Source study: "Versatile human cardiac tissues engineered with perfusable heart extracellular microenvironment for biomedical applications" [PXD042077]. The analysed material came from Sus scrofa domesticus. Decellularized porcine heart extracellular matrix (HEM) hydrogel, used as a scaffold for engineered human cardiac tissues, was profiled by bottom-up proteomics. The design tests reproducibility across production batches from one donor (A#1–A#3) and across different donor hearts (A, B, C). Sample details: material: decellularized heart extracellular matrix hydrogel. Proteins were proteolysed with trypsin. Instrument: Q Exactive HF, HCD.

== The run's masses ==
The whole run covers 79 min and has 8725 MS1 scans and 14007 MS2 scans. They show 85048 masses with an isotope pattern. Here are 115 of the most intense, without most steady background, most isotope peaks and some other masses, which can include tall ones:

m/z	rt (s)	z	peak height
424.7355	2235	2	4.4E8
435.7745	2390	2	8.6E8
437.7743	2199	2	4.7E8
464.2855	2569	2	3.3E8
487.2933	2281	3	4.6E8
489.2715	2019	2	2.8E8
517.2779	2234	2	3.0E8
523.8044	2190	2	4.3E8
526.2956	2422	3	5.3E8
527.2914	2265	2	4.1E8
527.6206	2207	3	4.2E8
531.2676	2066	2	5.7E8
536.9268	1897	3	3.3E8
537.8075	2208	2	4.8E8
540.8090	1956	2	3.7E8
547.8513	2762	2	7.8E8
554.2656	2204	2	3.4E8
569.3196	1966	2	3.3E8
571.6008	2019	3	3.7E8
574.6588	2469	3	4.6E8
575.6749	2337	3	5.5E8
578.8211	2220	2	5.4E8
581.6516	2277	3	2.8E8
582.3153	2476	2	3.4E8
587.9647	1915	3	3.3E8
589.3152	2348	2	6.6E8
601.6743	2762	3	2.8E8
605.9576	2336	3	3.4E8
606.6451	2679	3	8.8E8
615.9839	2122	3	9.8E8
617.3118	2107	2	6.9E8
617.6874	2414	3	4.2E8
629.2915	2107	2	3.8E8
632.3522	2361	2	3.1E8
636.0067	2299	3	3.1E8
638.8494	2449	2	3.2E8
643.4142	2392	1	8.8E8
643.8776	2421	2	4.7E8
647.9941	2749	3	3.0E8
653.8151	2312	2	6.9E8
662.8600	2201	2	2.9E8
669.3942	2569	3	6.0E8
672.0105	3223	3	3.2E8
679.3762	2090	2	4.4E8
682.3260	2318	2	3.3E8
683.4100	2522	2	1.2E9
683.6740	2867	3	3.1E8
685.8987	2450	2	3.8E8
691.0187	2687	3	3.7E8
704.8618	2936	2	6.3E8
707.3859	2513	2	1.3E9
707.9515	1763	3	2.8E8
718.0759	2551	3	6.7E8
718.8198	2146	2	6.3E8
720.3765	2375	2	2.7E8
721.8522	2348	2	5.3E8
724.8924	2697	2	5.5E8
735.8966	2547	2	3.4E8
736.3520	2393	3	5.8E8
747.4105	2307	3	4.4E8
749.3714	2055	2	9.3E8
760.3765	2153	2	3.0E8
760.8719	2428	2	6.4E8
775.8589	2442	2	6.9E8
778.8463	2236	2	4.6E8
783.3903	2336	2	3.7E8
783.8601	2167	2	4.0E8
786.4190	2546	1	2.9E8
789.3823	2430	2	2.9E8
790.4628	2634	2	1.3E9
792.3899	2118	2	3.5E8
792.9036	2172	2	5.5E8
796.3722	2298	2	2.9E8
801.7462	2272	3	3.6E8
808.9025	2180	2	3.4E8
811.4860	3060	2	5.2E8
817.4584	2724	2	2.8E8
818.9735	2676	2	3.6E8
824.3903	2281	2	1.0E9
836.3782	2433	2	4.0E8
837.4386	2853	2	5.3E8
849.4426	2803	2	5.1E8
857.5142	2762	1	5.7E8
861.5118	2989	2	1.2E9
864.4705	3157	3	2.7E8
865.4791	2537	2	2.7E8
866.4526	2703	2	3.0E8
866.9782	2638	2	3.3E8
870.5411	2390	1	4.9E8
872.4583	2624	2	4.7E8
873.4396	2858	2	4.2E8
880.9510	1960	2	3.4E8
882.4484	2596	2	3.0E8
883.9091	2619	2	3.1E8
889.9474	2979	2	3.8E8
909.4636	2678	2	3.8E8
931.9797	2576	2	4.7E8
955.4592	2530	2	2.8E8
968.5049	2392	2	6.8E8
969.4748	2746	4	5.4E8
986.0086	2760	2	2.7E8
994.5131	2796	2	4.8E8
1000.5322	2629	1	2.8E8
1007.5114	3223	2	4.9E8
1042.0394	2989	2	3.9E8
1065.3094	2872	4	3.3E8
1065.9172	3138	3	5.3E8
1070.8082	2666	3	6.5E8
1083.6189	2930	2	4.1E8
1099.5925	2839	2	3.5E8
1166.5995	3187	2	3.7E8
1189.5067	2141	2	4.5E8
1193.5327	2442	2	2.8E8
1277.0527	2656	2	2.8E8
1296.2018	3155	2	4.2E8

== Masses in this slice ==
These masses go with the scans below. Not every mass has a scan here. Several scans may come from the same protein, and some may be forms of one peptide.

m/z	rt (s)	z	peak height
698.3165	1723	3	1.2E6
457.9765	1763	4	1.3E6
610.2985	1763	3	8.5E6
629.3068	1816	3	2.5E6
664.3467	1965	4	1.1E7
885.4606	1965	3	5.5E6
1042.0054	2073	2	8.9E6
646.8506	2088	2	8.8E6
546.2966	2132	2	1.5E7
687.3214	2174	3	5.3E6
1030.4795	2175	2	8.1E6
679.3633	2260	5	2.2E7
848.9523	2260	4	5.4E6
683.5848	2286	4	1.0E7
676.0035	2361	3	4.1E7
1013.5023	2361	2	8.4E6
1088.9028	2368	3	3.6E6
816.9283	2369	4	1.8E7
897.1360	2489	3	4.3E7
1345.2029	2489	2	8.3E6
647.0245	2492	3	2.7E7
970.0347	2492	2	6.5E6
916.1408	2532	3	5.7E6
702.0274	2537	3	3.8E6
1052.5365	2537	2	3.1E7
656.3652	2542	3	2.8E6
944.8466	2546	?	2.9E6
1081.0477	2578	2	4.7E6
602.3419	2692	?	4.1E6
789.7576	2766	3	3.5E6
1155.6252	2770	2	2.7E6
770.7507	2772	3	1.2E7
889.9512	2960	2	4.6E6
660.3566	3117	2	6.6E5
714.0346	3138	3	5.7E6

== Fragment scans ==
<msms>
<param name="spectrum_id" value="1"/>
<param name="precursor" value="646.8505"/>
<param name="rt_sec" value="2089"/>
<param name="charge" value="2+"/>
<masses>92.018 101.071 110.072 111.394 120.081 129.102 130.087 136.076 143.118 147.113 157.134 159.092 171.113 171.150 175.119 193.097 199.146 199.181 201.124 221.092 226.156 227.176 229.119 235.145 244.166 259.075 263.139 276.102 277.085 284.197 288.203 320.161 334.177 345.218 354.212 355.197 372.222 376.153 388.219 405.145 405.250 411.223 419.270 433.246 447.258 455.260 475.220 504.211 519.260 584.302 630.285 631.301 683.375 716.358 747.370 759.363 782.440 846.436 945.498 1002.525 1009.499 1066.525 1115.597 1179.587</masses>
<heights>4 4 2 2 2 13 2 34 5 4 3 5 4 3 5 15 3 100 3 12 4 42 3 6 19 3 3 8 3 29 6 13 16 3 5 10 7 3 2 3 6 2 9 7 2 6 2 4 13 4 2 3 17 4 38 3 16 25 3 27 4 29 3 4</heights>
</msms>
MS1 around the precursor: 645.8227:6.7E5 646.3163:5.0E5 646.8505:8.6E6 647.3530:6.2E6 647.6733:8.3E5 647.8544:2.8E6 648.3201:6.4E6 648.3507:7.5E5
Interpreted peaks: 147.113 y1 +K; 244.166 y2 +P; 372.222 y3 +Q; 519.260 y4 +M[Oxidation]; 747.370 y6 +VE; 846.436 y7 +V; 1009.499 y8 +Y; 1066.525 y9 +G; 227.176 b2 +IL; 284.197 b3 +G; 447.258 b4 +Y; 129.102 y1-H2O; 130.087 y1-NH3; 226.156 y2-H2O; 354.212 y3-H2O; 355.197 y3-NH3; 455.260 y4-CH4SO; 584.302 y5-CH4SO; 630.285 y5-H2O; 683.375 y6-CH4SO; 782.440 y7-CH4SO; 945.498 y8-CH4SO; 1002.525 y9-CH4SO; 199.181 a2; 143.118 LG-CO internal; 171.113 LG internal; 171.150 VV-CO internal; 193.097 GY-CO internal; 199.146 VV internal; 201.124 VE-CO internal; 221.092 GY internal; 229.119 VE internal; 235.145 YV-CO internal; 259.075 EM[Oxidation]-H2O internal; 263.139 YV internal; 276.102 M[Oxidation]Q internal; 277.085 EM[Oxidation] internal; 320.161 GYV internal; 334.177 LGY internal; 376.153 VEM[Oxidation] internal; 405.145 EM[Oxidation]Q internal; 433.246 LGYV internal; 475.220 VVEM[Oxidation] internal; 504.211 VEM[Oxidation]Q internal; 101.071 immonium Q; 136.076 immonium Y
Best match: ILGYVVEM[Oxidation]QPK
Assignment confidence: confident
Source protein: Titin (A0A8D0P1X1)

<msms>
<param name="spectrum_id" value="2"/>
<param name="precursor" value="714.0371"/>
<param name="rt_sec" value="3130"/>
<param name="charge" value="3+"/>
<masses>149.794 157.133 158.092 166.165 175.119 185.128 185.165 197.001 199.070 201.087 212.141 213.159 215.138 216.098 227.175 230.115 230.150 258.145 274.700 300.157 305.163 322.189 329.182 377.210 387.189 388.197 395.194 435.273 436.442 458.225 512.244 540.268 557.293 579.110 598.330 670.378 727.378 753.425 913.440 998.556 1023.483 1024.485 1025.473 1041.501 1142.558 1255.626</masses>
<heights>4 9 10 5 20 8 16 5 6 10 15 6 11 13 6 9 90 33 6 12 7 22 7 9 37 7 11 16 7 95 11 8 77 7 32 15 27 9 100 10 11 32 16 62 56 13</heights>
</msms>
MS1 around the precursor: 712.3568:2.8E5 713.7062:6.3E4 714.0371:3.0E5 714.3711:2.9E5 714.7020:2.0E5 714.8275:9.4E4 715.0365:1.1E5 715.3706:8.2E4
Interpreted peaks: 175.119 y1 +R; 322.189 y2 +F; 435.273 y3 +L; 598.330 y4 +Y; 727.378 y5 +E; 913.440 y7 +GE; 1041.501 y8 +Q; 1142.558 y9 +T; 1255.626 y10 +L; 258.145 b2 +[Carbamidomethyl]-SL; 387.189 b3 +E; 458.225 b4 +A; 557.293 b5 +V; 670.378 b6 +I; 998.556 b9 +TNL; 158.092 y1-NH3; 305.163 y2-NH3; 1023.483 y8-H2O; 1024.485 y8-NH3; 512.244 y8-H2O(2+); 753.425 b7-H2O; 230.150 a2; 185.165 VI-CO internal; 201.087 EA internal; 213.159 VI internal; 215.138 IT internal; 216.098 TN internal; 230.115 TQ internal; 300.157 EAV internal; 329.182 ITN internal
Best match: [Carbamidomethyl]-SLEAVITNLTQGEEYLFR
Assignment confidence: leaning
Source protein: Titin (A0A8D0P1X1), if the peptide is right

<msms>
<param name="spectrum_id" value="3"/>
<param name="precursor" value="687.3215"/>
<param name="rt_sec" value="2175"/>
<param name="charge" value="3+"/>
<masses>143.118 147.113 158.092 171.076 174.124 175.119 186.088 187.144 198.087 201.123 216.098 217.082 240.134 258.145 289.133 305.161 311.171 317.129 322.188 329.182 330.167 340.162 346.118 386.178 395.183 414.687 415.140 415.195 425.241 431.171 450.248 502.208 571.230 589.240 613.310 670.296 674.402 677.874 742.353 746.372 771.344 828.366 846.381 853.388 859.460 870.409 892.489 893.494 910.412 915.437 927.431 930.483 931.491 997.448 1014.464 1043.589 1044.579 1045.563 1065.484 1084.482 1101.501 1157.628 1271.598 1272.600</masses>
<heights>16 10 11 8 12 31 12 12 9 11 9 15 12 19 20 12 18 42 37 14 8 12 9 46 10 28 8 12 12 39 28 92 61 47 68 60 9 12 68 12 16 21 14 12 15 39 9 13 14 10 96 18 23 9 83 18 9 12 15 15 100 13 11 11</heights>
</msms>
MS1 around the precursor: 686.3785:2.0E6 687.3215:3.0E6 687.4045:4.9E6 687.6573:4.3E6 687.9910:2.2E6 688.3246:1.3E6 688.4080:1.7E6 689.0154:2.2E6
Interpreted peaks: 175.119 y1 +R; 322.188 y2 +F; 450.248 y3 +Q; 613.310 y4 +Y; 742.353 y5 +E; 870.409 y6 +Q; 927.431 y7 +G; 1014.464 y8 +S; 1101.501 y9 +S; 1271.598 y11 +GL; 317.129 b2 +[Carbamidomethyl]-VC[Carbamidomethyl]; 431.171 b3 +N; 502.208 b4 +A; 589.240 b5 +S; 846.381 b8 +VTG; 158.092 y1-NH3; 305.161 y2-NH3; 853.388 y6-NH3; 910.412 y7-NH3; 997.448 y8-NH3; 1084.482 y9-NH3; 571.230 b5-H2O; 670.296 b6-H2O; 771.344 b7-H2O; 828.366 b8-H2O; 289.133 a2; 186.088 NA internal; 201.123 VT internal; 240.134 ASV-H2O internal; 258.145 ASV internal; 346.118 C[Carbamidomethyl]NA internal; 1272.600 y11 iso1
Best match: [Carbamidomethyl]-VC[Carbamidomethyl]NASVTGLSSGQEYQFR
Assignment confidence: fairly confident
Source protein: Titin (A0A8D0P1X1)

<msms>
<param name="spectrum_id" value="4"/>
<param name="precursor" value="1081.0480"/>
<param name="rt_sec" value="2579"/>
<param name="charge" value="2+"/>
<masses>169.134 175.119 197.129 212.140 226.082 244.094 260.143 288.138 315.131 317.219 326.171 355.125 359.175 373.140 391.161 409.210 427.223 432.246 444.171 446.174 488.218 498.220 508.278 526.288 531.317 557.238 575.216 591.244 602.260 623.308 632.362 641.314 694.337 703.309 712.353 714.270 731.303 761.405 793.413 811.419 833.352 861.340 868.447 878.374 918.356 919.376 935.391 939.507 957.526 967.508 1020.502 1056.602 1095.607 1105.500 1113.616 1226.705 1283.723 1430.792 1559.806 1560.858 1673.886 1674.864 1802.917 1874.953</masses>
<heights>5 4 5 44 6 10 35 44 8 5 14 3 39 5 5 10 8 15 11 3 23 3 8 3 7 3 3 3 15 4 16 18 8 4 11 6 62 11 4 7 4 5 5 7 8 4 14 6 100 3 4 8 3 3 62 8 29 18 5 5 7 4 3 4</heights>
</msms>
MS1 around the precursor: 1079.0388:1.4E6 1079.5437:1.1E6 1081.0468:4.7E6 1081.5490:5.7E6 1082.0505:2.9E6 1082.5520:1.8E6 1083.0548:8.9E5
Interpreted peaks: 317.219 y3 +AVK; 432.246 y4 +D; 531.317 y5 +V; 632.362 y6 +T; 761.405 y7 +E; 957.526 y9 +PV; 1056.602 y10 +V; 1113.616 y11 +G; 1226.705 y12 +I; 1283.723 y13 +G; 1430.792 y14 +F; 1673.886 y16 +NE; 1802.917 y17 +E; 288.138 b2 +[Carbamidomethyl]-VM; 359.175 b3 +A; 488.218 b4 +E; 602.260 b5 +N; 731.303 b6 +E; 878.374 b7 +F; 935.391 b8 +G; 1105.500 b10 +IG; 939.507 y9-H2O; 1095.607 y11-H2O; 714.270 b6-NH3; 861.340 b7-NH3; 260.143 a2; 703.309 a6; 169.134 VP-CO internal; 197.129 VP internal; 226.082 EN-H2O internal; 244.094 EN internal; 315.131 AEN internal; 326.171 PVE internal; 391.161 NEF internal; 427.223 PVET internal; 444.171 AENE internal; 446.174 MAEN internal; 526.288 PVETV internal; 641.314 PVETVD internal
Best match: [Carbamidomethyl]-VMAENEFGIGVPVETVDAVK
Assignment confidence: leaning
Source protein: Titin (A0A8D0P1X1), if the peptide is right

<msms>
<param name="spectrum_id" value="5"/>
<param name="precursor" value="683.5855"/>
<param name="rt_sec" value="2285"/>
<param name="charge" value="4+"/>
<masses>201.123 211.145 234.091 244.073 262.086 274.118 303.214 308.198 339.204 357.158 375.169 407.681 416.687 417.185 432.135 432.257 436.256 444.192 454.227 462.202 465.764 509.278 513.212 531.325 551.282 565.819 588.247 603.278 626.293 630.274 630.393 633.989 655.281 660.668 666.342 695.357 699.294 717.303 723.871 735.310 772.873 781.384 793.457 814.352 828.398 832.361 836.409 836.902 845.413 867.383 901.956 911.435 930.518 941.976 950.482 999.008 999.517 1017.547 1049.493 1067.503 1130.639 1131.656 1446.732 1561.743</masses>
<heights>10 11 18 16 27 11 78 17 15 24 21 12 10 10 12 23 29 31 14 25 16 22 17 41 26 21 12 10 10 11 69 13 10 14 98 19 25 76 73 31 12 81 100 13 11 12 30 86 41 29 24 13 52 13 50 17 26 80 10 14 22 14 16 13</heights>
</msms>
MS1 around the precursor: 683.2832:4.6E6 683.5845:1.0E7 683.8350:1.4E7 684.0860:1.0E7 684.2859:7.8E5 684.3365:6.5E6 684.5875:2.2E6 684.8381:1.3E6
Interpreted peaks: 303.214 y2 +KR; 432.257 y3 +E; 531.325 y4 +V; 630.393 y5 +V; 793.457 y6 +Y; 930.518 y7 +H; 465.764 y7(2+); 1017.547 y8 +S; 509.278 y8(2+); 1130.639 y9 +I; 565.819 y9(2+); 695.357 y12(2+) +GSD; 1446.732 y13 +G; 723.871 y13(2+); 781.384 y14(2+) +D; 845.413 y15(2+) +Q; 901.956 y16(2+) +L; 950.482 y17(2+) +P; 633.989 y17(3+); 999.008 y18(2+) +P; 666.342 y18(3+); 262.086 b2 +C[Carbamidomethyl]T; 375.169 b3 +L; 462.202 b4 +S; 735.310 b6 +WS; 832.361 b7 +P; 772.873 y14-NH3(2+); 836.409 y15-H2O(2+); 836.902 y15-NH3(2+); 941.976 y17-NH3(2+); 244.073 b2-H2O; 357.158 b3-H2O; 444.192 b4-H2O; 630.274 b5-H2O; 717.303 b6-H2O; 814.352 b7-H2O; 234.091 a2; 201.123 LS internal; 211.145 PL internal; 274.118 SW internal; 308.198 PPL internal; 339.204 PLQ internal; 436.256 PPLQ internal; 454.227 PLQD internal; 551.282 PPLQD internal; 999.517 y18(2+) iso1
Best match: C[Carbamidomethyl]TLSWSPPLQDGGSDISHYVVEKR
Assignment confidence: confident
Source protein: Titin (A0A8D0P1X1)

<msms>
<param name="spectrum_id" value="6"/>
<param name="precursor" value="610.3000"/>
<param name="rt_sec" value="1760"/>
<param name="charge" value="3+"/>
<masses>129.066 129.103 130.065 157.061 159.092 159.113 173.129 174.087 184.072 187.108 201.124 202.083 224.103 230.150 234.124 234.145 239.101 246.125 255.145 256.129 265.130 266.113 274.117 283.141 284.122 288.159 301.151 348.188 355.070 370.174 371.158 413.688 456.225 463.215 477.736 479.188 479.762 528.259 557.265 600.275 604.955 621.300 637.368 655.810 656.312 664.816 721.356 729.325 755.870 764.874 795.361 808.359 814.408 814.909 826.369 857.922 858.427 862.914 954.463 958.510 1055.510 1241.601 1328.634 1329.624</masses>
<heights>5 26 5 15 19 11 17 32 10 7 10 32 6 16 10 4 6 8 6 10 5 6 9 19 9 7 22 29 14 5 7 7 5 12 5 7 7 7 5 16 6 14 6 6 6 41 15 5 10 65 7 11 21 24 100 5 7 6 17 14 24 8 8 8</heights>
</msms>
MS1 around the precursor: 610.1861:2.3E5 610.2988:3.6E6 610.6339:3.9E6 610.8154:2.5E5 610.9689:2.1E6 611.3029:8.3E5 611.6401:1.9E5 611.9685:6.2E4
Interpreted peaks: 234.145 y2 +SK; 348.188 y4 +GG; 463.215 y5 +D; 600.275 y6 +H; 826.369 y8 +PE; 413.688 y8(2+); 954.463 y9 +K; 477.736 y9(2+); 1055.510 y10 +T; 528.259 y10(2+); 1241.601 y11 +W; 621.300 y11(2+); 1328.634 y12 +S; 664.816 y12(2+); 721.356 y13(2+) +L; 764.874 y14(2+) +S; 814.408 y15(2+) +V; 857.922 y16(2+) +S; 202.083 b2 +NS; 301.151 b3 +V; 129.103 y1-H2O; 808.359 y8-H2O; 655.810 y12-H2O(2+); 755.870 y14-H2O(2+); 184.072 b2-H2O; 283.141 b3-H2O; 284.122 b3-NH3; 370.174 b4-H2O; 371.158 b4-NH3; 174.087 a2; 159.113 SV-CO internal; 173.129 SL-CO internal; 187.108 SV internal; 201.124 SL internal; 230.150 TK internal; 246.125 SW-CO internal; 274.117 SW internal; 479.188 PEHD internal; 159.092 immonium W; 656.312 y12-H2O(2+) iso1; 814.909 y15(2+) iso1; 858.427 y16(2+) iso1
Best match: NSVSLSWTKPEHDGGSK
Assignment confidence: confident
Source protein: Titin (A0A8D0P1X1)

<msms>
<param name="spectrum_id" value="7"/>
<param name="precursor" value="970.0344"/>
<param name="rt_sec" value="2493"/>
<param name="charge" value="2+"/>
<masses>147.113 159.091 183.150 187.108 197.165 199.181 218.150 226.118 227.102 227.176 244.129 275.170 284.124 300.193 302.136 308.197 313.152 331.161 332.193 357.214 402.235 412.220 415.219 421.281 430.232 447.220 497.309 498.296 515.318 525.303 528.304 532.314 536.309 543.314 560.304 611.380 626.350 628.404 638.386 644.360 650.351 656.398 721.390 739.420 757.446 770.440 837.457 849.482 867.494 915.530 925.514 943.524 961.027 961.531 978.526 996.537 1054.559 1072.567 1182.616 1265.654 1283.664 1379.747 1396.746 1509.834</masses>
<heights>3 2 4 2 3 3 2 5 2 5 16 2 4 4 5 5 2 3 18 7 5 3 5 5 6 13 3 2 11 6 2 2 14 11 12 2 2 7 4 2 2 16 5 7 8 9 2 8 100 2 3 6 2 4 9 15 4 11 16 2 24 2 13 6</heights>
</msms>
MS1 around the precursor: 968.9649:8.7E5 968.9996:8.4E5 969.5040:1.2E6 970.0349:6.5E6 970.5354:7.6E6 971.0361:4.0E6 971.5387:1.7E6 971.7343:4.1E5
Interpreted peaks: 147.113 y1 +K; 218.150 y2 +A; 275.170 y3 +G; 332.193 y4 +G; 447.220 y5 +D; 560.304 y6 +I; 770.440 y8 +PI; 867.494 y9 +P; 996.537 y10 +E; 1182.616 y11 +W; 1283.664 y12 +T; 1396.746 y13 +L; 1509.834 y14 +L; 244.129 b2 +KD; 331.161 b3 +S; 430.232 b4 +V; 543.314 b5 +L; 656.398 b6 +L; 757.446 b7 +T; 943.524 b8 +W; 1072.567 b9 +E; 1379.747 b12 +PPI; 849.482 y9-H2O; 978.526 y10-H2O; 1265.654 y12-H2O; 226.118 b2-H2O; 227.102 b2-NH3; 313.152 b3-H2O; 412.220 b4-H2O; 525.303 b5-H2O; 638.386 b6-H2O; 925.514 b8-H2O; 1054.559 b9-H2O; 402.235 a4; 515.318 a5; 628.404 a6; 915.530 a8; 961.027 prec-H2O(2+); 187.108 SV internal; 199.181 LL-CO internal; 227.176 LL internal; 284.124 DSV-H2O internal; 300.193 SVL internal; 302.136 DSV internal; 308.197 PPI internal; 415.219 DSVL internal; 421.281 PPII internal; 536.309 PPIID internal; 159.091 immonium W; 961.531 prec-H2O(2+) iso1
Best match: KDSVLLTWEPPIIDGGAK
Assignment confidence: confident
Source protein: Titin (A0A8D0P1X1)

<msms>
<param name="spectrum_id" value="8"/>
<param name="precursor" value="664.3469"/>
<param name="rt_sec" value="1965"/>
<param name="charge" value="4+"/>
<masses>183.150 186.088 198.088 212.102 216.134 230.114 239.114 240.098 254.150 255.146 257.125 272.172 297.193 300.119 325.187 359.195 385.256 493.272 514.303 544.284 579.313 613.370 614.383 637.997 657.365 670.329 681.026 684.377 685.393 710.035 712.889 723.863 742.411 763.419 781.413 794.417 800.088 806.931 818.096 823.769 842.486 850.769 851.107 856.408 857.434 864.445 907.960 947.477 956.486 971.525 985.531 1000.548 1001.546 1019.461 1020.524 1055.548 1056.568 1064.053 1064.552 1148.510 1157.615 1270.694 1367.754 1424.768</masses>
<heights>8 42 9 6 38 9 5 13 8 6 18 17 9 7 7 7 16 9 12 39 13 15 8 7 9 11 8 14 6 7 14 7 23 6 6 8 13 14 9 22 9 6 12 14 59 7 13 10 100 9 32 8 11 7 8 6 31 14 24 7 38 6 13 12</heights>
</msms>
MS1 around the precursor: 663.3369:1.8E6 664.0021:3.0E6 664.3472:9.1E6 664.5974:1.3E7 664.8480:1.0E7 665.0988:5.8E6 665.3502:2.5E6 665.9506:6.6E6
Interpreted peaks: 272.172 y2 +PR; 385.256 y3 +L; 514.303 y4 +E; 613.370 y5 +V; 742.411 y6 +E; 857.434 y7 +D; 985.531 y8 +K; 493.272 y8(2+); 1056.568 y9 +A; 1157.615 y10 +T; 579.313 y10(2+); 1270.694 y11 +I; 1367.754 y12 +P; 684.377 y12(2+); 1424.768 y13 +G; 712.889 y13(2+); 763.419 y14(2+) +T; 806.931 y15(2+) +S; 864.445 y16(2+) +D; 907.960 y17(2+) +S; 956.486 y18(2+) +P; 637.997 y18(3+); 1020.524 y19(2+) +K; 1064.053 y20(2+) +S; 800.088 y23(3+) +GTI; 823.769 y24(3+) +A; 186.088 b2 +NA; 257.125 b3 +A; 255.146 y2-NH3; 947.477 y18-H2O(2+); 1055.548 y20-NH3(2+); 239.114 b3-H2O; 240.098 b3-NH3; 212.102 AGT-H2O internal; 216.134 SK internal; 230.114 AGT internal; 300.119 PSD internal; 359.195 GTIS internal; 1064.552 y20(2+) iso1
Best match: NAAGTISKPSDSTGPITAKDEVELPR
Assignment confidence: confident
Source protein: Titin (A0A8D0P1X1)

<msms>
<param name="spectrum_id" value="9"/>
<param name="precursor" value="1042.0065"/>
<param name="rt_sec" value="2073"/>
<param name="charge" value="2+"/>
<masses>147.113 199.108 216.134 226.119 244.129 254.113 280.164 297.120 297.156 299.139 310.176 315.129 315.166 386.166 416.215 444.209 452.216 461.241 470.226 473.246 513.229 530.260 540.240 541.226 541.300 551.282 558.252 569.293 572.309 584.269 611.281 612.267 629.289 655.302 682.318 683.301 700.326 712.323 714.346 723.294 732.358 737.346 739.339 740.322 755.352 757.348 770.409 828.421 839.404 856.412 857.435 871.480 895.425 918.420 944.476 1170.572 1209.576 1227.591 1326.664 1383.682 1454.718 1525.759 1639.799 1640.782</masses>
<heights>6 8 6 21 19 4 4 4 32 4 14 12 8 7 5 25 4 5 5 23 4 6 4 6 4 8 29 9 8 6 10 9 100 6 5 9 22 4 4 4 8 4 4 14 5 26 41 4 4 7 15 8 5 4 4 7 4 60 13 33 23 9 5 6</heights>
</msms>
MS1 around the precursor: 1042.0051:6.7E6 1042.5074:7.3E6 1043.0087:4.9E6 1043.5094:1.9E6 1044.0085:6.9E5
Interpreted peaks: none
Best match: no reliable match

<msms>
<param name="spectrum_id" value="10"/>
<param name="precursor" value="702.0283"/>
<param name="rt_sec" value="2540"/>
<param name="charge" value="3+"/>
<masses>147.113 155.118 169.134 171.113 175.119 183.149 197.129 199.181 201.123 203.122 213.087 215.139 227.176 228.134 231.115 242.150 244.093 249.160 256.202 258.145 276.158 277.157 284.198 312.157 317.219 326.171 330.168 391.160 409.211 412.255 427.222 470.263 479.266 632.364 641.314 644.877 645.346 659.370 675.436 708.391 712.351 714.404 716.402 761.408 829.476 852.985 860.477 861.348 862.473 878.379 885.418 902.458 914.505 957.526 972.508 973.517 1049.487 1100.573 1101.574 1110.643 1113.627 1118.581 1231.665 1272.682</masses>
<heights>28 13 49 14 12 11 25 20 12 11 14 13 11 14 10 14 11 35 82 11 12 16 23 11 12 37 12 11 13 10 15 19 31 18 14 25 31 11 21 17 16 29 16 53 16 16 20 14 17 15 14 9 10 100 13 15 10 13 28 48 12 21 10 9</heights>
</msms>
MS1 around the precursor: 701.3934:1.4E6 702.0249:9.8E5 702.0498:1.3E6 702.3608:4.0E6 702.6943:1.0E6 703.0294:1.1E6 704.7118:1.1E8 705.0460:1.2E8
Interpreted peaks: 147.113 y1 +K; 317.219 y3 +AV; 632.364 y6 +TVD; 761.408 y7 +E; 860.477 y8 +V; 957.526 y9 +P; 479.266 y9(2+); 1113.627 y11 +GV; 231.115 b2 +VM; 878.379 b8; 470.263 y9-H2O(2+); 861.348 b8-NH3; 203.122 a2; 228.134 GIG internal; 312.157 VET-H2O internal; 326.171 PVE internal; 330.168 VET internal; 391.160 NEF internal; 427.222 PVET internal; 641.314 PVETVD internal
Best match: VMAENEFGIGVPVETVDAVK
Assignment confidence: fairly confident
Source protein: Titin (A0A8D0P1X1)

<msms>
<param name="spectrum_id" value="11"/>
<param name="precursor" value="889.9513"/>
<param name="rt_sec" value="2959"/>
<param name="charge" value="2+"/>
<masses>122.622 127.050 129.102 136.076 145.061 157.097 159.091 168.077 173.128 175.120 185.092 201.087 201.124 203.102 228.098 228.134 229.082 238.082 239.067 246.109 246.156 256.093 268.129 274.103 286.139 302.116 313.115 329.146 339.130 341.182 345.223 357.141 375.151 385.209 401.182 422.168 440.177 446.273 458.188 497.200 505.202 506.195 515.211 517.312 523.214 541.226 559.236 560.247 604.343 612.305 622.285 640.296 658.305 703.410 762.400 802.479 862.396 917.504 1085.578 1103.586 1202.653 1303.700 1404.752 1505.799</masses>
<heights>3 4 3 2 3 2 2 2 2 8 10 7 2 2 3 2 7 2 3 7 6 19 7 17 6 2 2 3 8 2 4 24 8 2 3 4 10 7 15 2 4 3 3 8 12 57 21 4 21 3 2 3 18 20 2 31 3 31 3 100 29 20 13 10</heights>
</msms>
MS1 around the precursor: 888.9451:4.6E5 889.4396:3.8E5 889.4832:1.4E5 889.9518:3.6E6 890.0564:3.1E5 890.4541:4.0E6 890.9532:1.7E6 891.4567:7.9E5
Interpreted peaks: 175.120 y1 +R; 246.156 y2 +A; 345.223 y3 +V; 446.273 y4 +T; 517.312 y5 +A; 604.343 y6 +S; 703.410 y7 +V; 802.479 y8 +V; 917.504 y9 +D; 1103.586 y10 +W; 1202.653 y11 +V; 1303.700 y12 +T; 1404.752 y13 +T; 1505.799 y14 +T; 274.103 b2 +[Carbamidomethyl]-DT; 375.151 b3 +T; 862.396 b7; 1085.578 y10-H2O; 256.093 b2-H2O; 357.141 b3-H2O; 458.188 b4-H2O; 559.236 b5-H2O; 658.305 b6-H2O; 145.061 a1; 246.109 a2; 173.128 TV-CO internal; 185.092 TT-H2O internal; 201.124 TV internal; 203.102 TT internal; 302.116 WD internal; 401.182 VWD internal; 159.091 immonium W
Best match: [Carbamidomethyl]-DTTTTVWDVVSATVAR
Assignment confidence: leaning
Source protein: Titin (A0A8D0P1X1), if the peptide is right

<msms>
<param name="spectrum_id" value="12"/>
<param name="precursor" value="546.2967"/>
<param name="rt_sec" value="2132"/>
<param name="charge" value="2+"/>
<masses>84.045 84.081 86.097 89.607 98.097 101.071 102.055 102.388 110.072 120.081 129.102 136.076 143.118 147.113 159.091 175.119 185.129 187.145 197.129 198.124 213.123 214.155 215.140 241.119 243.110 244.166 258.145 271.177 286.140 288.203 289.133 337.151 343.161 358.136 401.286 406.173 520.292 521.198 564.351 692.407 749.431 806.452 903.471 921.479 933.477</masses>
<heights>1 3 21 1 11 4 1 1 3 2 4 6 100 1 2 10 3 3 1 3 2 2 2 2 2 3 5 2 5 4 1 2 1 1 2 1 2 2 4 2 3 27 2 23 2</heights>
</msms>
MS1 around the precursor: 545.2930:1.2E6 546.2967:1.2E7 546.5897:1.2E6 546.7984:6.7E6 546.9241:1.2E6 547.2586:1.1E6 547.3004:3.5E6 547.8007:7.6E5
Interpreted peaks: 175.119 y1 +R; 288.203 y2 +L; 401.286 y3 +I; 564.351 y4 +Y; 692.407 y5 +Q; 749.431 y6 +G; 806.452 y7 +G; 921.479 y8 +D; 286.140 b2 +[Carbamidomethyl]-ID; 343.161 b3 +G; 271.177 y2-NH3; 903.471 y8-H2O; 143.118 a1; 258.145 a2; 243.110 GGQ internal; 358.136 DGGQ internal; 406.173 GGQY internal; 84.045 immonium Q-NH3; 86.097 immonium L/I; 101.071 immonium Q; 136.076 immonium Y
Best match: [Carbamidomethyl]-IDGGQYILR
Assignment confidence: fairly confident
Source protein: Titin (A0A8D0P1X1)

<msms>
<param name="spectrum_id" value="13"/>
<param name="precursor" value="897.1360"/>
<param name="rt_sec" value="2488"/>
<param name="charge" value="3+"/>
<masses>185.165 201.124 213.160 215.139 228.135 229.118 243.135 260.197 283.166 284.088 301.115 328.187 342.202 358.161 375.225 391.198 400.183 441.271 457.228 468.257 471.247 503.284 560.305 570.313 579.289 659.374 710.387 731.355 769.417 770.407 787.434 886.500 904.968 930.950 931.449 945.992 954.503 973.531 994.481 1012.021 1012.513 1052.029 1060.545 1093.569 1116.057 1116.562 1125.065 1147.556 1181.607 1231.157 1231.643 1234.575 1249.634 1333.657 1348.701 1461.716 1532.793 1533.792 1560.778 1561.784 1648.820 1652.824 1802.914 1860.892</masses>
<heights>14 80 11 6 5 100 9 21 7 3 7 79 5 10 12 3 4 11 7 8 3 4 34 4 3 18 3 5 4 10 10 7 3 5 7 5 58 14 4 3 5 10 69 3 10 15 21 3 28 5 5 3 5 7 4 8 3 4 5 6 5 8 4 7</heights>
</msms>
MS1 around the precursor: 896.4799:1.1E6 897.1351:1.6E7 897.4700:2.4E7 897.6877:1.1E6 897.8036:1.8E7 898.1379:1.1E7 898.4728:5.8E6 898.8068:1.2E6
Interpreted peaks: 260.197 y2 +LK; 375.225 y3 +D; 503.284 y4 +Q; 560.305 y5 +G; 659.374 y6 +V; 787.434 y7 +Q; 886.500 y8 +V; 973.531 y9 +S; 1652.824 y15; 904.968 y16(2+) +R; 954.503 y17(2+) +V; 1012.021 y18(2+) +D; 1060.545 y19(2+) +P; 1125.065 y20(2+) +E; 1181.607 y21(2+) +I; 229.118 b2 +DL; 328.187 b3 +V; 441.271 b4 +I; 570.313 b5 +E; 769.417 y7-H2O; 770.407 y7-NH3; 945.992 y17-NH3(2+); 1052.029 y19-NH3(2+); 1116.057 y20-H2O(2+); 1116.562 y20-NH3(2+); 201.124 a2; 185.165 LV-CO internal; 213.160 LV internal; 215.139 IE-CO internal; 228.135 VQ internal; 243.135 IE internal; 301.115 GQD internal; 342.202 VIE internal; 400.183 VGQD internal; 468.257 PDVR internal
Best match: DLVIEPDVRPGFNTYSVQVGQDLK
Assignment confidence: confident
Source protein: Titin (A0A8D0P1X1)

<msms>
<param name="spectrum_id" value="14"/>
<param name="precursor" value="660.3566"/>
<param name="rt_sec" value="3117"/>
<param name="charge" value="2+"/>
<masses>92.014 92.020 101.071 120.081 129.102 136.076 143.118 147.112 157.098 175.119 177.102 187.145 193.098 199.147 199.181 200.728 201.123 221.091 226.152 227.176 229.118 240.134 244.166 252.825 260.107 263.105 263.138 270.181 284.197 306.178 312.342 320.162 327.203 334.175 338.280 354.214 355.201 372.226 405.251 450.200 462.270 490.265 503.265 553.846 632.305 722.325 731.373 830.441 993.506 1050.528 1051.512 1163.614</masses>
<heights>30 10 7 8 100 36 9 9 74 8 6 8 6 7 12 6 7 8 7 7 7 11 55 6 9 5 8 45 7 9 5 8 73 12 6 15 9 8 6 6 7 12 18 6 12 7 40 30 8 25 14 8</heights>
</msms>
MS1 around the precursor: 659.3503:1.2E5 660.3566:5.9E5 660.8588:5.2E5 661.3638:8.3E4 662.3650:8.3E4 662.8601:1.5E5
Relative to scan 1, the neutral mass is about 27.01 Da heavier. Recurring here: scan 1's y1, y2 and y3.
Interpreted peaks: 147.112 y1 +K; 244.166 y2 +P; 372.226 y3 +Q; 503.265 y4 +M; 632.305 y5 +E; 731.373 y6 +V; 830.441 y7 +V; 993.506 y8 +Y; 1050.528 y9 +G; 1163.614 y10 +L; 157.098 b1 +[Carbamyl]-I; 270.181 b2 +L; 327.203 b3 +G; 490.265 b4 +Y; 354.214 y3-H2O; 355.201 y3-NH3; 129.102 a1; 462.270 a4; 193.098 GY-CO internal; 201.123 VE-CO internal; 221.091 GY internal; 229.118 VE internal; 260.107 MQ internal; 263.138 YV internal; 320.162 GYV internal; 334.175 LGY internal; 101.071 immonium Q; 136.076 immonium Y
Best match: [Carbamyl]-ILGYVVEMQPK
Assignment confidence: fairly confident
Source protein: Titin (A0A8D0P1X1)

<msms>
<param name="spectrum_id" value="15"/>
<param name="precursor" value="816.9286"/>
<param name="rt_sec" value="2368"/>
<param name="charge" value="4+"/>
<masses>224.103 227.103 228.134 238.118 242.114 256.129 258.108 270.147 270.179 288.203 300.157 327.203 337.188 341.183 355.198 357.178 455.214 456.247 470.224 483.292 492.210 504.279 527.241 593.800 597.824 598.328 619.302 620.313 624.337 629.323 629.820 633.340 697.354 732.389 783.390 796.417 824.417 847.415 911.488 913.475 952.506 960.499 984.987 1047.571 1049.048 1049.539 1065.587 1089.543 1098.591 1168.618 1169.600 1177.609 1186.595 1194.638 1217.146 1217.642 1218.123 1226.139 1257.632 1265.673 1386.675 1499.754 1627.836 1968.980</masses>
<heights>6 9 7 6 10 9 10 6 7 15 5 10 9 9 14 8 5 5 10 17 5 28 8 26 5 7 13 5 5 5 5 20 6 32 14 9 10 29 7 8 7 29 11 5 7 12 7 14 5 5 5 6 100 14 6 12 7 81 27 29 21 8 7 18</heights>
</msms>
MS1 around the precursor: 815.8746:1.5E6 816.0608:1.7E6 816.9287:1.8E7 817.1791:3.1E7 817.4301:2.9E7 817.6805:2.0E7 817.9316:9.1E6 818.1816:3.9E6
Interpreted peaks: 288.203 y2 +LR; 504.279 y4 +SE; 619.302 y5 +D; 732.389 y6 +L; 847.415 y7 +D; 960.499 y8 +L; 1089.543 y9 +E; 1186.595 y10 +P; 593.800 y10(2+); 1257.632 y11 +A; 629.323 y11(2+); 1386.675 y12 +E; 1499.754 y13 +L; 1968.980 y17; 984.987 y17(2+); 1049.048 y18(2+) +K; 1177.609 y21(2+) +GTV; 1226.139 y22(2+) +P; 913.475 y25(3+) +TSV; 270.179 b3 +VGL; 327.203 b4 +G; 456.247 b5 +E; 911.488 b10; 1168.618 b13 +GTV; 620.313 y11-H2O(2+); 697.354 b8-H2O; 796.417 b9-H2O; 227.103 PE internal; 228.134 GLG internal; 238.118 PGT-H2O internal; 256.129 PGT internal; 258.108 GEA internal; 300.157 LGE internal; 337.188 KPE-H2O internal; 341.183 SVPG internal; 355.198 KPE internal; 357.178 GLGE internal; 455.214 PELD internal; 470.224 KPED internal; 483.292 PGTVK internal; 629.820 y11(2+) iso1
Best match: VGLGEATSVPGTVKPEDKLEAPELDLDSELR
Assignment confidence: confident
Source protein: Titin (A0A8D0P1X1)

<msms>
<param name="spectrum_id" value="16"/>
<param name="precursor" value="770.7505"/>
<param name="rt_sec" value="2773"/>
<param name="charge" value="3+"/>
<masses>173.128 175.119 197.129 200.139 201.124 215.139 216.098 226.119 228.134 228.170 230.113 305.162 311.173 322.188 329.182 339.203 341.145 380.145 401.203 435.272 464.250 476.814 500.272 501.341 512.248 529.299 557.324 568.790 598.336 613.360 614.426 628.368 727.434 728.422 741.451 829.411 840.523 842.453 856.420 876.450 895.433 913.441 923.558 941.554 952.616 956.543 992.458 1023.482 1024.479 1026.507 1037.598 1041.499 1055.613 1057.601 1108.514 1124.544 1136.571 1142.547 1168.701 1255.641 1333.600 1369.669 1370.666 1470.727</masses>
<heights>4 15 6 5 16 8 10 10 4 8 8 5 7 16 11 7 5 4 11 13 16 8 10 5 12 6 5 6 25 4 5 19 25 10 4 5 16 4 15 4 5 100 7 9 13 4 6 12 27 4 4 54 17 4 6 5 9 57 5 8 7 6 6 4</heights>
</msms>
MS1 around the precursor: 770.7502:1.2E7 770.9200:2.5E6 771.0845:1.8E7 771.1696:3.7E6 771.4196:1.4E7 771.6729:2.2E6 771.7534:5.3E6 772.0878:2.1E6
Interpreted peaks: 175.119 y1 +R; 322.188 y2 +F; 435.272 y3 +L; 598.336 y4 +Y; 856.420 y6 +EE; 913.441 y7 +G; 1041.499 y8 +Q; 1142.547 y9 +T; 1255.641 y10 +L; 1369.669 y11 +N; 1470.727 y12 +T; 228.170 b2 +VK; 557.324 b5 +SLE; 628.368 b6 +A; 727.434 b7 +V; 840.523 b8 +I; 1055.613 b10 +TN; 1168.701 b11 +L; 305.162 y2-NH3; 895.433 y7-H2O; 1023.482 y8-H2O; 1024.479 y8-NH3; 512.248 y8-H2O(2+); 1124.544 y9-H2O; 923.558 b9-H2O; 1037.598 b10-H2O; 173.128 SL-CO internal; 197.129 IT-H2O internal; 200.139 NL-CO internal; 201.124 SL internal; 215.139 IT internal; 216.098 TN internal; 228.134 NL internal; 230.113 TQ internal; 311.173 ITN-H2O internal; 329.182 ITN internal; 401.203 SLEA internal; 1370.666 y11 iso1
Best match: VKSLEAVITNLTQGEEYLFR
Assignment confidence: confident
Source protein: Titin (A0A8D0P1X1)

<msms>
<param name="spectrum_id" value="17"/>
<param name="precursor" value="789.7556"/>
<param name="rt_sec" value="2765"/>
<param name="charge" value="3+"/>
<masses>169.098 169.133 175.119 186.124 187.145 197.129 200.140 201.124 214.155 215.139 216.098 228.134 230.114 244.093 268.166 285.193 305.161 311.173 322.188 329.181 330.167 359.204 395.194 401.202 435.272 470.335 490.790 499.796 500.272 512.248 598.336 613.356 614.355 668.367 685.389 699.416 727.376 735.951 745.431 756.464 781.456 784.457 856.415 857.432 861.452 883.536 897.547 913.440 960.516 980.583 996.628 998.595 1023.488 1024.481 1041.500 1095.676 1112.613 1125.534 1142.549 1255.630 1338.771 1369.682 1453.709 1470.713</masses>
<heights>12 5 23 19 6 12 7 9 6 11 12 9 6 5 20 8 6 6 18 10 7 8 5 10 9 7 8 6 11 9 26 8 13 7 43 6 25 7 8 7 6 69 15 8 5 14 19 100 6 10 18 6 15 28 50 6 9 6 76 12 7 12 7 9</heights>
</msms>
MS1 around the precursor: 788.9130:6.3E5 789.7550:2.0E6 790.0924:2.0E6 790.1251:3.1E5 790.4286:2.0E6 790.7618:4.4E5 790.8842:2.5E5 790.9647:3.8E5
Relative to scan 16, this peptide measures about 57.02 Da heavier. Recurring here: scan 16's y4, y6, y7, y8, y9, y10, y11 and y12. Moved by the same mass: that scan's b2 to 285.193, b6 to 685.389, b7 to 784.457, b8 to 897.547.
Interpreted peaks: 175.119 y1 +R; 322.188 y2 +F; 435.272 y3 +L; 598.336 y4 +Y; 727.376 y5 +E; 856.415 y6 +E; 913.440 y7 +G; 1041.500 y8 +Q; 1142.549 y9 +T; 1255.630 y10 +L; 1369.682 y11 +N; 1470.713 y12 +T; 285.193 b2 +[Carbamidomethyl]-VK; 614.355 b5 +SLE; 685.389 b6 +A; 784.457 b7 +V; 897.547 b8 +I; 998.595 b9 +T; 499.796 b9(2+); 613.356 b11(2+) +NL; 305.161 y2-NH3; 1023.488 y8-H2O; 1024.481 y8-NH3; 512.248 y8-H2O(2+); 1125.534 y9-NH3; 1453.709 y12-NH3; 268.166 b2-NH3; 668.367 b6-NH3; 980.583 b9-H2O; 490.790 b9-H2O(2+); 756.464 a7; 187.145 IT-CO internal; 197.129 IT-H2O internal; 200.140 NL-CO internal; 201.124 SL internal; 215.139 IT internal; 216.098 TN internal; 228.134 NL internal; 230.114 TQ internal; 311.173 ITN-H2O internal; 329.181 ITN internal; 330.167 SLE internal; 401.202 SLEA internal
Best match: [Carbamidomethyl]-VKSLEAVITNLTQGEEYLFR
Assignment confidence: leaning
Source protein: Titin (A0A8D0P1X1), if the peptide is right

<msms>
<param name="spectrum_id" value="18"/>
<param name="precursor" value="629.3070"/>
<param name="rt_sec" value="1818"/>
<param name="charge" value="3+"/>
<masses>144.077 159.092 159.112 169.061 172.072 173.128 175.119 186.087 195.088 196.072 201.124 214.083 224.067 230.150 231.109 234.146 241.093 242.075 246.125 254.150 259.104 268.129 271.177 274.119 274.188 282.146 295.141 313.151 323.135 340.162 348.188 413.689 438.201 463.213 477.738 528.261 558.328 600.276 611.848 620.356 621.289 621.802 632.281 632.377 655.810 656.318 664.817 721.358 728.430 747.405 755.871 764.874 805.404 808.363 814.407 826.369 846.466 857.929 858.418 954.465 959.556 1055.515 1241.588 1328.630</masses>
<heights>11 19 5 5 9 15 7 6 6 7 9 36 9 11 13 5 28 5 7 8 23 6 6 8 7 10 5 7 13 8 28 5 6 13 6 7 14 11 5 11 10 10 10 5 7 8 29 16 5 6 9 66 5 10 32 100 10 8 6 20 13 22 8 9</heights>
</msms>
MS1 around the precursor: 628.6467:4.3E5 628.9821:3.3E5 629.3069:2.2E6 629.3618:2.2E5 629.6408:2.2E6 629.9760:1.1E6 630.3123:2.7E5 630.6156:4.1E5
Against scan 6, this peptide measures about 57.02 Da heavier. The peaks in common include scan 6's y10(2+), y11, y12, y12(2+), y13(2+), y14(2+), y15(2+) and y16(2+). Moved by the same mass: scan 6's b2 to 259.104.
Interpreted peaks: 234.146 y2 +SK; 348.188 y4 +GG; 463.213 y5 +D; 600.276 y6 +H; 826.369 y8 +PE; 413.689 y8(2+); 954.465 y9 +K; 477.738 y9(2+); 1055.515 y10 +T; 528.261 y10(2+); 1241.588 y11 +W; 1328.630 y12 +S; 664.817 y12(2+); 721.358 y13(2+) +L; 764.874 y14(2+) +S; 814.407 y15(2+) +V; 857.929 y16(2+) +S; 172.072 b1 +[Carbamidomethyl]-N; 259.104 b2 +S; 808.363 y8-H2O; 655.810 y12-H2O(2+); 755.871 y14-H2O(2+); 805.404 y15-H2O(2+); 241.093 b2-H2O; 242.075 b2-NH3; 340.162 b3-H2O; 144.077 a1; 231.109 a2; 173.128 SL-CO internal; 201.124 SL internal; 230.150 TK internal; 246.125 SW-CO internal; 274.119 SW internal; 159.092 immonium W
Best match: [Carbamidomethyl]-NSVSLSWTKPEHDGGSK
Assignment confidence: fairly confident
Source protein: Titin (A0A8D0P1X1)

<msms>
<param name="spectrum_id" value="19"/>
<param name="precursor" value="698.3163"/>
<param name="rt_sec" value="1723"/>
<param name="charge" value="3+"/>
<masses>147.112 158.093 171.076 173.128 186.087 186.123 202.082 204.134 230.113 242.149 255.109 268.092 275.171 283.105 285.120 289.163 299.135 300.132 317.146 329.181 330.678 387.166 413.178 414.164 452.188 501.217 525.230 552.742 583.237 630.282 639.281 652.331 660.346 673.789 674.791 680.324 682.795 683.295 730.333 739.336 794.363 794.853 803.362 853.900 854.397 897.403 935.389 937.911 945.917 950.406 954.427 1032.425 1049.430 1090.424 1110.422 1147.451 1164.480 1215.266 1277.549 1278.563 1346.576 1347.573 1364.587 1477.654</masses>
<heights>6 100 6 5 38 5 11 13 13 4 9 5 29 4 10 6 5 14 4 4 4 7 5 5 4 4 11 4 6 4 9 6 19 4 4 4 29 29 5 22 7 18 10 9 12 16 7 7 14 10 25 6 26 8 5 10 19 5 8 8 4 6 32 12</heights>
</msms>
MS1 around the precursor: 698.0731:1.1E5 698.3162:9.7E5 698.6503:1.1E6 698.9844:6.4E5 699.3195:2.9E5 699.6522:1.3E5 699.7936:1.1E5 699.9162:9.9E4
Interpreted peaks: 147.112 y1 +K; 204.134 y2 +G; 275.171 y3 +A; 660.346 y6 +RND; 330.678 y6(2+); 935.389 y8 +C[Carbamidomethyl]D; 1049.430 y9 +N; 525.230 y9(2+); 1164.480 y10 +D; 1277.549 y11 +I; 639.281 y11(2+); 1364.587 y12 +S; 682.795 y12(2+); 1477.654 y13 +L; 739.336 y13(2+); 803.362 y14(2+) +Q; 853.900 y15(2+) +T; 897.403 y16(2+) +S; 954.427 y17(2+) +N; 186.087 b2 +[Carbamidomethyl]-GA; 300.132 b3 +N; 387.166 b4 +S; 186.123 y2-H2O; 1032.425 y9-NH3; 1147.451 y10-NH3; 630.282 y11-H2O(2+); 1346.576 y12-H2O; 1347.573 y12-NH3; 673.789 y12-H2O(2+); 730.333 y13-H2O(2+); 794.363 y14-H2O(2+); 794.853 y14-NH3(2+); 945.917 y17-NH3(2+); 283.105 b3-NH3; 158.093 a2; 202.082 NS internal; 230.113 TQ internal; 242.149 QL internal; 299.135 STQ-H2O internal; 317.146 STQ internal; 329.181 QLS internal; 683.295 y12(2+) iso1; 854.397 y15(2+) iso1; 1278.563 y11 iso1
Best match: [Carbamidomethyl]-GANSTQLSIDNC[Carbamidomethyl]DRNDAGK
Assignment confidence: leaning
Source protein: Titin (A0A8D0P1X1), if the peptide is right

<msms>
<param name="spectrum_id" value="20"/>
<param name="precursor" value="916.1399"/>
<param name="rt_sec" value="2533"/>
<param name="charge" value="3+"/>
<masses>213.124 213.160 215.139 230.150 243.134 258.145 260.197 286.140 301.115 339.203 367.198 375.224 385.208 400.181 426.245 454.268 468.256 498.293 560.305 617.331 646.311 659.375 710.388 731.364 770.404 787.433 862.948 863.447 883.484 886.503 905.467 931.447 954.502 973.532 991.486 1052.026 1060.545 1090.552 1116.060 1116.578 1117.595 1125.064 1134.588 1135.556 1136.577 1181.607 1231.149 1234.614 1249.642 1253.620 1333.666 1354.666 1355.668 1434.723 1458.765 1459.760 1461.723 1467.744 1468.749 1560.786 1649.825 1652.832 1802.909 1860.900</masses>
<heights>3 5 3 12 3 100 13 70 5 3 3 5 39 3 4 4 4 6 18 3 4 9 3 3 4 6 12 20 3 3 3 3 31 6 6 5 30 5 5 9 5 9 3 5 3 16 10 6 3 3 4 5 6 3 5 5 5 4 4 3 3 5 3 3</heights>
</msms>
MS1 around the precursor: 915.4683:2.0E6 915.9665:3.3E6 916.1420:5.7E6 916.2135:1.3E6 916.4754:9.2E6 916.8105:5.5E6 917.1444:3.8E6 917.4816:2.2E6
Compared with scan 13, this peptide measures about 57.01 Da heavier. The peaks in common include scan 13's y7, y8, y9, y15, y17(2+), y19(2+), y20(2+) and y21(2+). Shifted by that mass: that scan's b3 to 385.208, b4 to 498.293.
Interpreted peaks: 260.197 y2 +LK; 375.224 y3 +D; 560.305 y5 +GQ; 659.375 y6 +V; 787.433 y7 +Q; 886.503 y8 +V; 973.532 y9 +S; 1652.832 y15; 954.502 y17(2+) +VR; 1060.545 y19(2+) +PD; 1125.064 y20(2+) +E; 1181.607 y21(2+) +I; 1231.149 y22(2+) +V; 286.140 b2 +[Carbamidomethyl]-DL; 385.208 b3 +V; 498.293 b4 +I; 1860.900 b16; 770.404 y7-NH3; 1333.666 y12-H2O; 1052.026 y19-NH3(2+); 1116.060 y20-H2O(2+); 367.198 b3-H2O; 258.145 a2; 213.160 LV internal; 215.139 IE-CO internal; 243.134 IE internal; 301.115 GQD internal; 400.181 VGQD internal; 468.256 PDVR internal
Best match: [Carbamidomethyl]-DLVIEPDVRPGFNTYSVQVGQDLK
Assignment confidence: leaning
Source protein: Titin (A0A8D0P1X1), if the peptide is right

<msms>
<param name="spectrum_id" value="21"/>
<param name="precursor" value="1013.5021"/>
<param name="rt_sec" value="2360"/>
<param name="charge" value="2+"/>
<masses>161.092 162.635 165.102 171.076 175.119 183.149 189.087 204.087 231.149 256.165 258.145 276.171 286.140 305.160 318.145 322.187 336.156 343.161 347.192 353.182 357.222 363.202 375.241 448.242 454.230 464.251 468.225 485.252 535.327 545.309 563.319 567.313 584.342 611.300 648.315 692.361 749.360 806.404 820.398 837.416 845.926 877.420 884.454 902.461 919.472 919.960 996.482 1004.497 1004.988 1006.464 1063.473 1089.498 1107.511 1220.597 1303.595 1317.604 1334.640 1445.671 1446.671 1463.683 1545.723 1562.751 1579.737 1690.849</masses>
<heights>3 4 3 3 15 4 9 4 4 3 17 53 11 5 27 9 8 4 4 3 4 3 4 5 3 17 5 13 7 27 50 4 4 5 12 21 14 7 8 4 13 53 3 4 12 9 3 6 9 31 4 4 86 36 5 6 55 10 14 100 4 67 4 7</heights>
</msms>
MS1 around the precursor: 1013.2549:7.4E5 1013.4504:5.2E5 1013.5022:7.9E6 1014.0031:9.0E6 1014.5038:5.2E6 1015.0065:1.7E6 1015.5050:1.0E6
Interpreted peaks: 175.119 y1 +R; 322.187 y2 +F; 485.252 y3 +Y; 648.315 y4 +Y; 749.360 y5 +T; 820.398 y6 +A; 877.420 y7 +G; 1006.464 y8 +E; 1107.511 y9 +T; 1220.597 y10 +L; 1334.640 y11 +N; 1463.683 y12 +E; 1562.751 y13 +V; 1690.849 y14 +K; 845.926 y14(2+); 189.087 b2 +TS; 336.156 b3 +F; 464.251 b4 +K; 563.319 b5 +V; 692.361 b6 +E; 806.404 b7 +N; 305.160 y2-NH3; 468.225 y3-NH3; 1089.498 y9-H2O; 1317.604 y11-NH3; 1445.671 y12-H2O; 1545.723 y13-NH3; 837.416 y14-NH3(2+); 171.076 b2-H2O; 318.145 b3-H2O; 545.309 b5-H2O; 902.461 b8-NH3; 161.092 a2; 535.327 a5; 1004.497 prec-H2O(2+); 1004.988 prec-NH3(2+); 276.171 FK internal; 343.161 VEN internal; 363.202 SFK internal; 375.241 FKV internal; 1446.671 y12-H2O iso1
Best match: TSFKVENLTEGATYYFR
Assignment confidence: confident
Source protein: Titin (A0A8D0P1X1)

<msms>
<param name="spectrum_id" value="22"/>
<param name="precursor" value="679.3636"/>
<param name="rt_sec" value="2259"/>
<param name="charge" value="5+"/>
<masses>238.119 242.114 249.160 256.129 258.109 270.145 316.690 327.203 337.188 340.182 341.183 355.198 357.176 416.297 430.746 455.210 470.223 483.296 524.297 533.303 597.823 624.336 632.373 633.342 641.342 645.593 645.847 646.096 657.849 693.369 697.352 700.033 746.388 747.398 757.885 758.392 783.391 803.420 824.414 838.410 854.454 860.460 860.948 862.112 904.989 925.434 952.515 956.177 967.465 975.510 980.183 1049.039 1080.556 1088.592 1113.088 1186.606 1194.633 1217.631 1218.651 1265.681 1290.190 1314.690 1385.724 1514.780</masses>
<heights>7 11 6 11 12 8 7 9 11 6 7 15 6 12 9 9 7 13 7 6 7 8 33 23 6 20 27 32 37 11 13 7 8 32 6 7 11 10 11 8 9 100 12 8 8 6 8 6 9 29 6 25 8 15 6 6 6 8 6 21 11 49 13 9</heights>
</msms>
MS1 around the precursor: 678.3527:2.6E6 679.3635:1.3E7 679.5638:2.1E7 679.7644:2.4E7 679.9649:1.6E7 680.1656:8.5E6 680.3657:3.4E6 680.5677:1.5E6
Compared with scan 15, the neutral mass is about 128.10 Da heavier. The peaks in common include that scan's b4. Moved by the same mass: scan 15's y2 to 416.297 (y3 here), y4 to 632.373 (y5 here), y5 to 747.398 (y6 here), y7 to 975.510 (y8 here), y8 to 1088.592 (y9 here).
Interpreted peaks: 416.297 y3 +LRK; 632.373 y5 +SE; 316.690 y5(2+); 747.398 y6 +D; 430.746 y7(2+) +L; 975.510 y8 +D; 1088.592 y9 +L; 1217.631 y10 +E; 1314.690 y11 +P; 657.849 y11(2+); 1385.724 y12 +A; 693.369 y12(2+); 1514.780 y13 +E; 757.885 y13(2+); 624.336 y16(3+) +DKL; 1049.039 y18(2+) +PE; 1113.088 y19(2+) +K; 1290.190 y23(2+); 860.460 y23(3+); 956.177 y26(3+) +TSV; 327.203 b4; 697.352 b8-H2O; 238.119 PGT-H2O internal; 256.129 PGT internal; 258.109 GEA internal; 337.188 KPE-H2O internal; 341.183 SVPG internal; 355.198 KPE internal; 357.176 GLGE internal; 470.223 KPED internal; 483.296 PGTVK internal; 758.392 y13(2+) iso1
Best match: VGLGEATSVPGTVKPEDKLEAPELDLDSELRK
Assignment confidence: confident
Source protein: Titin (A0A8D0P1X1)

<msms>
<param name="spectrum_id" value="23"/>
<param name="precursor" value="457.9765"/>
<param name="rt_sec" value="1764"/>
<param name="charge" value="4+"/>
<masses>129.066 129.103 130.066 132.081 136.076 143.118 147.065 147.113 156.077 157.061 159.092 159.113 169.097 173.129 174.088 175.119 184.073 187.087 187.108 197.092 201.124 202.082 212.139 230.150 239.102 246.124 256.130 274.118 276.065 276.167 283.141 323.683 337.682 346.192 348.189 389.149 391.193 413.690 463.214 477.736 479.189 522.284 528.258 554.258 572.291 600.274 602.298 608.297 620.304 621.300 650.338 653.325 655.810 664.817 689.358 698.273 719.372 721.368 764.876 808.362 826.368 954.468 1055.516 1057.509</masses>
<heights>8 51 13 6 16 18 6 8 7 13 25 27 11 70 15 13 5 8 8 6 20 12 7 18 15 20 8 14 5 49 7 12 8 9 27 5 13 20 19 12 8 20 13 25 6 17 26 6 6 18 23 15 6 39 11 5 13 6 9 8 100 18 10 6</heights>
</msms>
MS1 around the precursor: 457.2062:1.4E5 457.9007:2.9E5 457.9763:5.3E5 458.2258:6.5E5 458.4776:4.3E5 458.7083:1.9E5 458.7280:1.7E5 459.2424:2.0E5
Same neutral mass as scan 6, at another charge and at about the same time. The peaks in common include scan 6's y9, y9(2+), y10, y10(2+), y11(2+), y12(2+), y13(2+) and y14(2+).
Interpreted peaks: 147.113 y1 +K; 348.189 y4 +GGS; 463.214 y5 +D; 600.274 y6 +H; 826.368 y8 +PE; 413.690 y8(2+); 954.468 y9 +K; 477.736 y9(2+); 1055.516 y10 +T; 528.258 y10(2+); 621.300 y11(2+) +W; 664.817 y12(2+) +S; 721.368 y13(2+) +L; 764.876 y14(2+) +S; 572.291 y16(3+) +SV; 202.082 b2 +NS; 129.103 y1-H2O; 808.362 y8-H2O; 655.810 y12-H2O(2+); 184.073 b2-H2O; 283.141 b3-H2O; 174.088 a2; 479.189 PEHD internal; 159.092 immonium W
Best match: NSVSLSWTKPEHDGGSK
Assignment confidence: confident
Source protein: Titin (A0A8D0P1X1)

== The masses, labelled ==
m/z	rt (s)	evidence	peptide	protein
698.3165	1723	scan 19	[Carbamidomethyl]-GANSTQLSIDNC[Carbamidomethyl]DRNDAGK (uncertain)	Titin (A0A8D0P1X1), if the peptide is right
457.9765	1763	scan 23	NSVSLSWTKPEHDGGSK	Titin (A0A8D0P1X1)
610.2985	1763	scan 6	NSVSLSWTKPEHDGGSK	Titin (A0A8D0P1X1)
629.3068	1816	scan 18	[Carbamidomethyl]-NSVSLSWTKPEHDGGSK	Titin (A0A8D0P1X1)
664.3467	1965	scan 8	NAAGTISKPSDSTGPITAKDEVELPR	Titin (A0A8D0P1X1)
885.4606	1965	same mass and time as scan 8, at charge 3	NAAGTISKPSDSTGPITAKDEVELPR	Titin (A0A8D0P1X1)
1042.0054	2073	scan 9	unlabelled	-
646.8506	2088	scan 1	ILGYVVEM[Oxidation]QPK	Titin (A0A8D0P1X1)
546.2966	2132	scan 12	[Carbamidomethyl]-IDGGQYILR	Titin (A0A8D0P1X1)
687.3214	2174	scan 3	[Carbamidomethyl]-VC[Carbamidomethyl]NASVTGLSSGQEYQFR	Titin (A0A8D0P1X1)
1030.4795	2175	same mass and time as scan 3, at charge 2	[Carbamidomethyl]-VC[Carbamidomethyl]NASVTGLSSGQEYQFR	Titin (A0A8D0P1X1)
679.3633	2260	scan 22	VGLGEATSVPGTVKPEDKLEAPELDLDSELRK	Titin (A0A8D0P1X1)
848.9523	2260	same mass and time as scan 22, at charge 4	VGLGEATSVPGTVKPEDKLEAPELDLDSELRK	Titin (A0A8D0P1X1)
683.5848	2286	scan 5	C[Carbamidomethyl]TLSWSPPLQDGGSDISHYVVEKR	Titin (A0A8D0P1X1)
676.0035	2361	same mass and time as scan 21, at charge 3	TSFKVENLTEGATYYFR	Titin (A0A8D0P1X1)
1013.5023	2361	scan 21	TSFKVENLTEGATYYFR	Titin (A0A8D0P1X1)
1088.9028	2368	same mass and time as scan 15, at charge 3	VGLGEATSVPGTVKPEDKLEAPELDLDSELR	Titin (A0A8D0P1X1)
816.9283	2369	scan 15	VGLGEATSVPGTVKPEDKLEAPELDLDSELR	Titin (A0A8D0P1X1)
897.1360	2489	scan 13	DLVIEPDVRPGFNTYSVQVGQDLK	Titin (A0A8D0P1X1)
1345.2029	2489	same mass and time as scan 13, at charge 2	DLVIEPDVRPGFNTYSVQVGQDLK	Titin (A0A8D0P1X1)
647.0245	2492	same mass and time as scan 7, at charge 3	KDSVLLTWEPPIIDGGAK	Titin (A0A8D0P1X1)
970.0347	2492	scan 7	KDSVLLTWEPPIIDGGAK	Titin (A0A8D0P1X1)
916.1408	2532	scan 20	[Carbamidomethyl]-DLVIEPDVRPGFNTYSVQVGQDLK (uncertain)	Titin (A0A8D0P1X1), if the peptide is right
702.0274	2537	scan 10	VMAENEFGIGVPVETVDAVK	Titin (A0A8D0P1X1)
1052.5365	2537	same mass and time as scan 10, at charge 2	VMAENEFGIGVPVETVDAVK	Titin (A0A8D0P1X1)
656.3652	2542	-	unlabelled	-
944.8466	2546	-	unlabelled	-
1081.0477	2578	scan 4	[Carbamidomethyl]-VMAENEFGIGVPVETVDAVK (uncertain)	Titin (A0A8D0P1X1), if the peptide is right
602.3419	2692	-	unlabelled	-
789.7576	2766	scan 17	[Carbamidomethyl]-VKSLEAVITNLTQGEEYLFR (uncertain)	Titin (A0A8D0P1X1), if the peptide is right
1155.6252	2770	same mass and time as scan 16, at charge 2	VKSLEAVITNLTQGEEYLFR	Titin (A0A8D0P1X1)
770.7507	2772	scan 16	VKSLEAVITNLTQGEEYLFR	Titin (A0A8D0P1X1)
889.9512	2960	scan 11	[Carbamidomethyl]-DTTTTVWDVVSATVAR (uncertain)	Titin (A0A8D0P1X1), if the peptide is right
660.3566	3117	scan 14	[Carbamyl]-ILGYVVEMQPK	Titin (A0A8D0P1X1)
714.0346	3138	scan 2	[Carbamidomethyl]-SLEAVITNLTQGEEYLFR (uncertain)	Titin (A0A8D0P1X1), if the peptide is right

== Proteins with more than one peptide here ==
- Scans 1, 3, 5, 6, 7, 8, 10, 12, 13, 14, 15, 16, 18, 21, 22 and 23: 13 peptides of Titin (A0A8D0P1X1). These scans cover residues 16753-16769, 16791-16810, 16833-16856, 17207-17232, 17299-17307, 17344-17367, 17609-17640, 17737-17754, 17780-17816, 17852-17862 and 17875-17892 of its 27034 residues. Scans 2, 4, 11, 17, 19 and 20 may belong here too.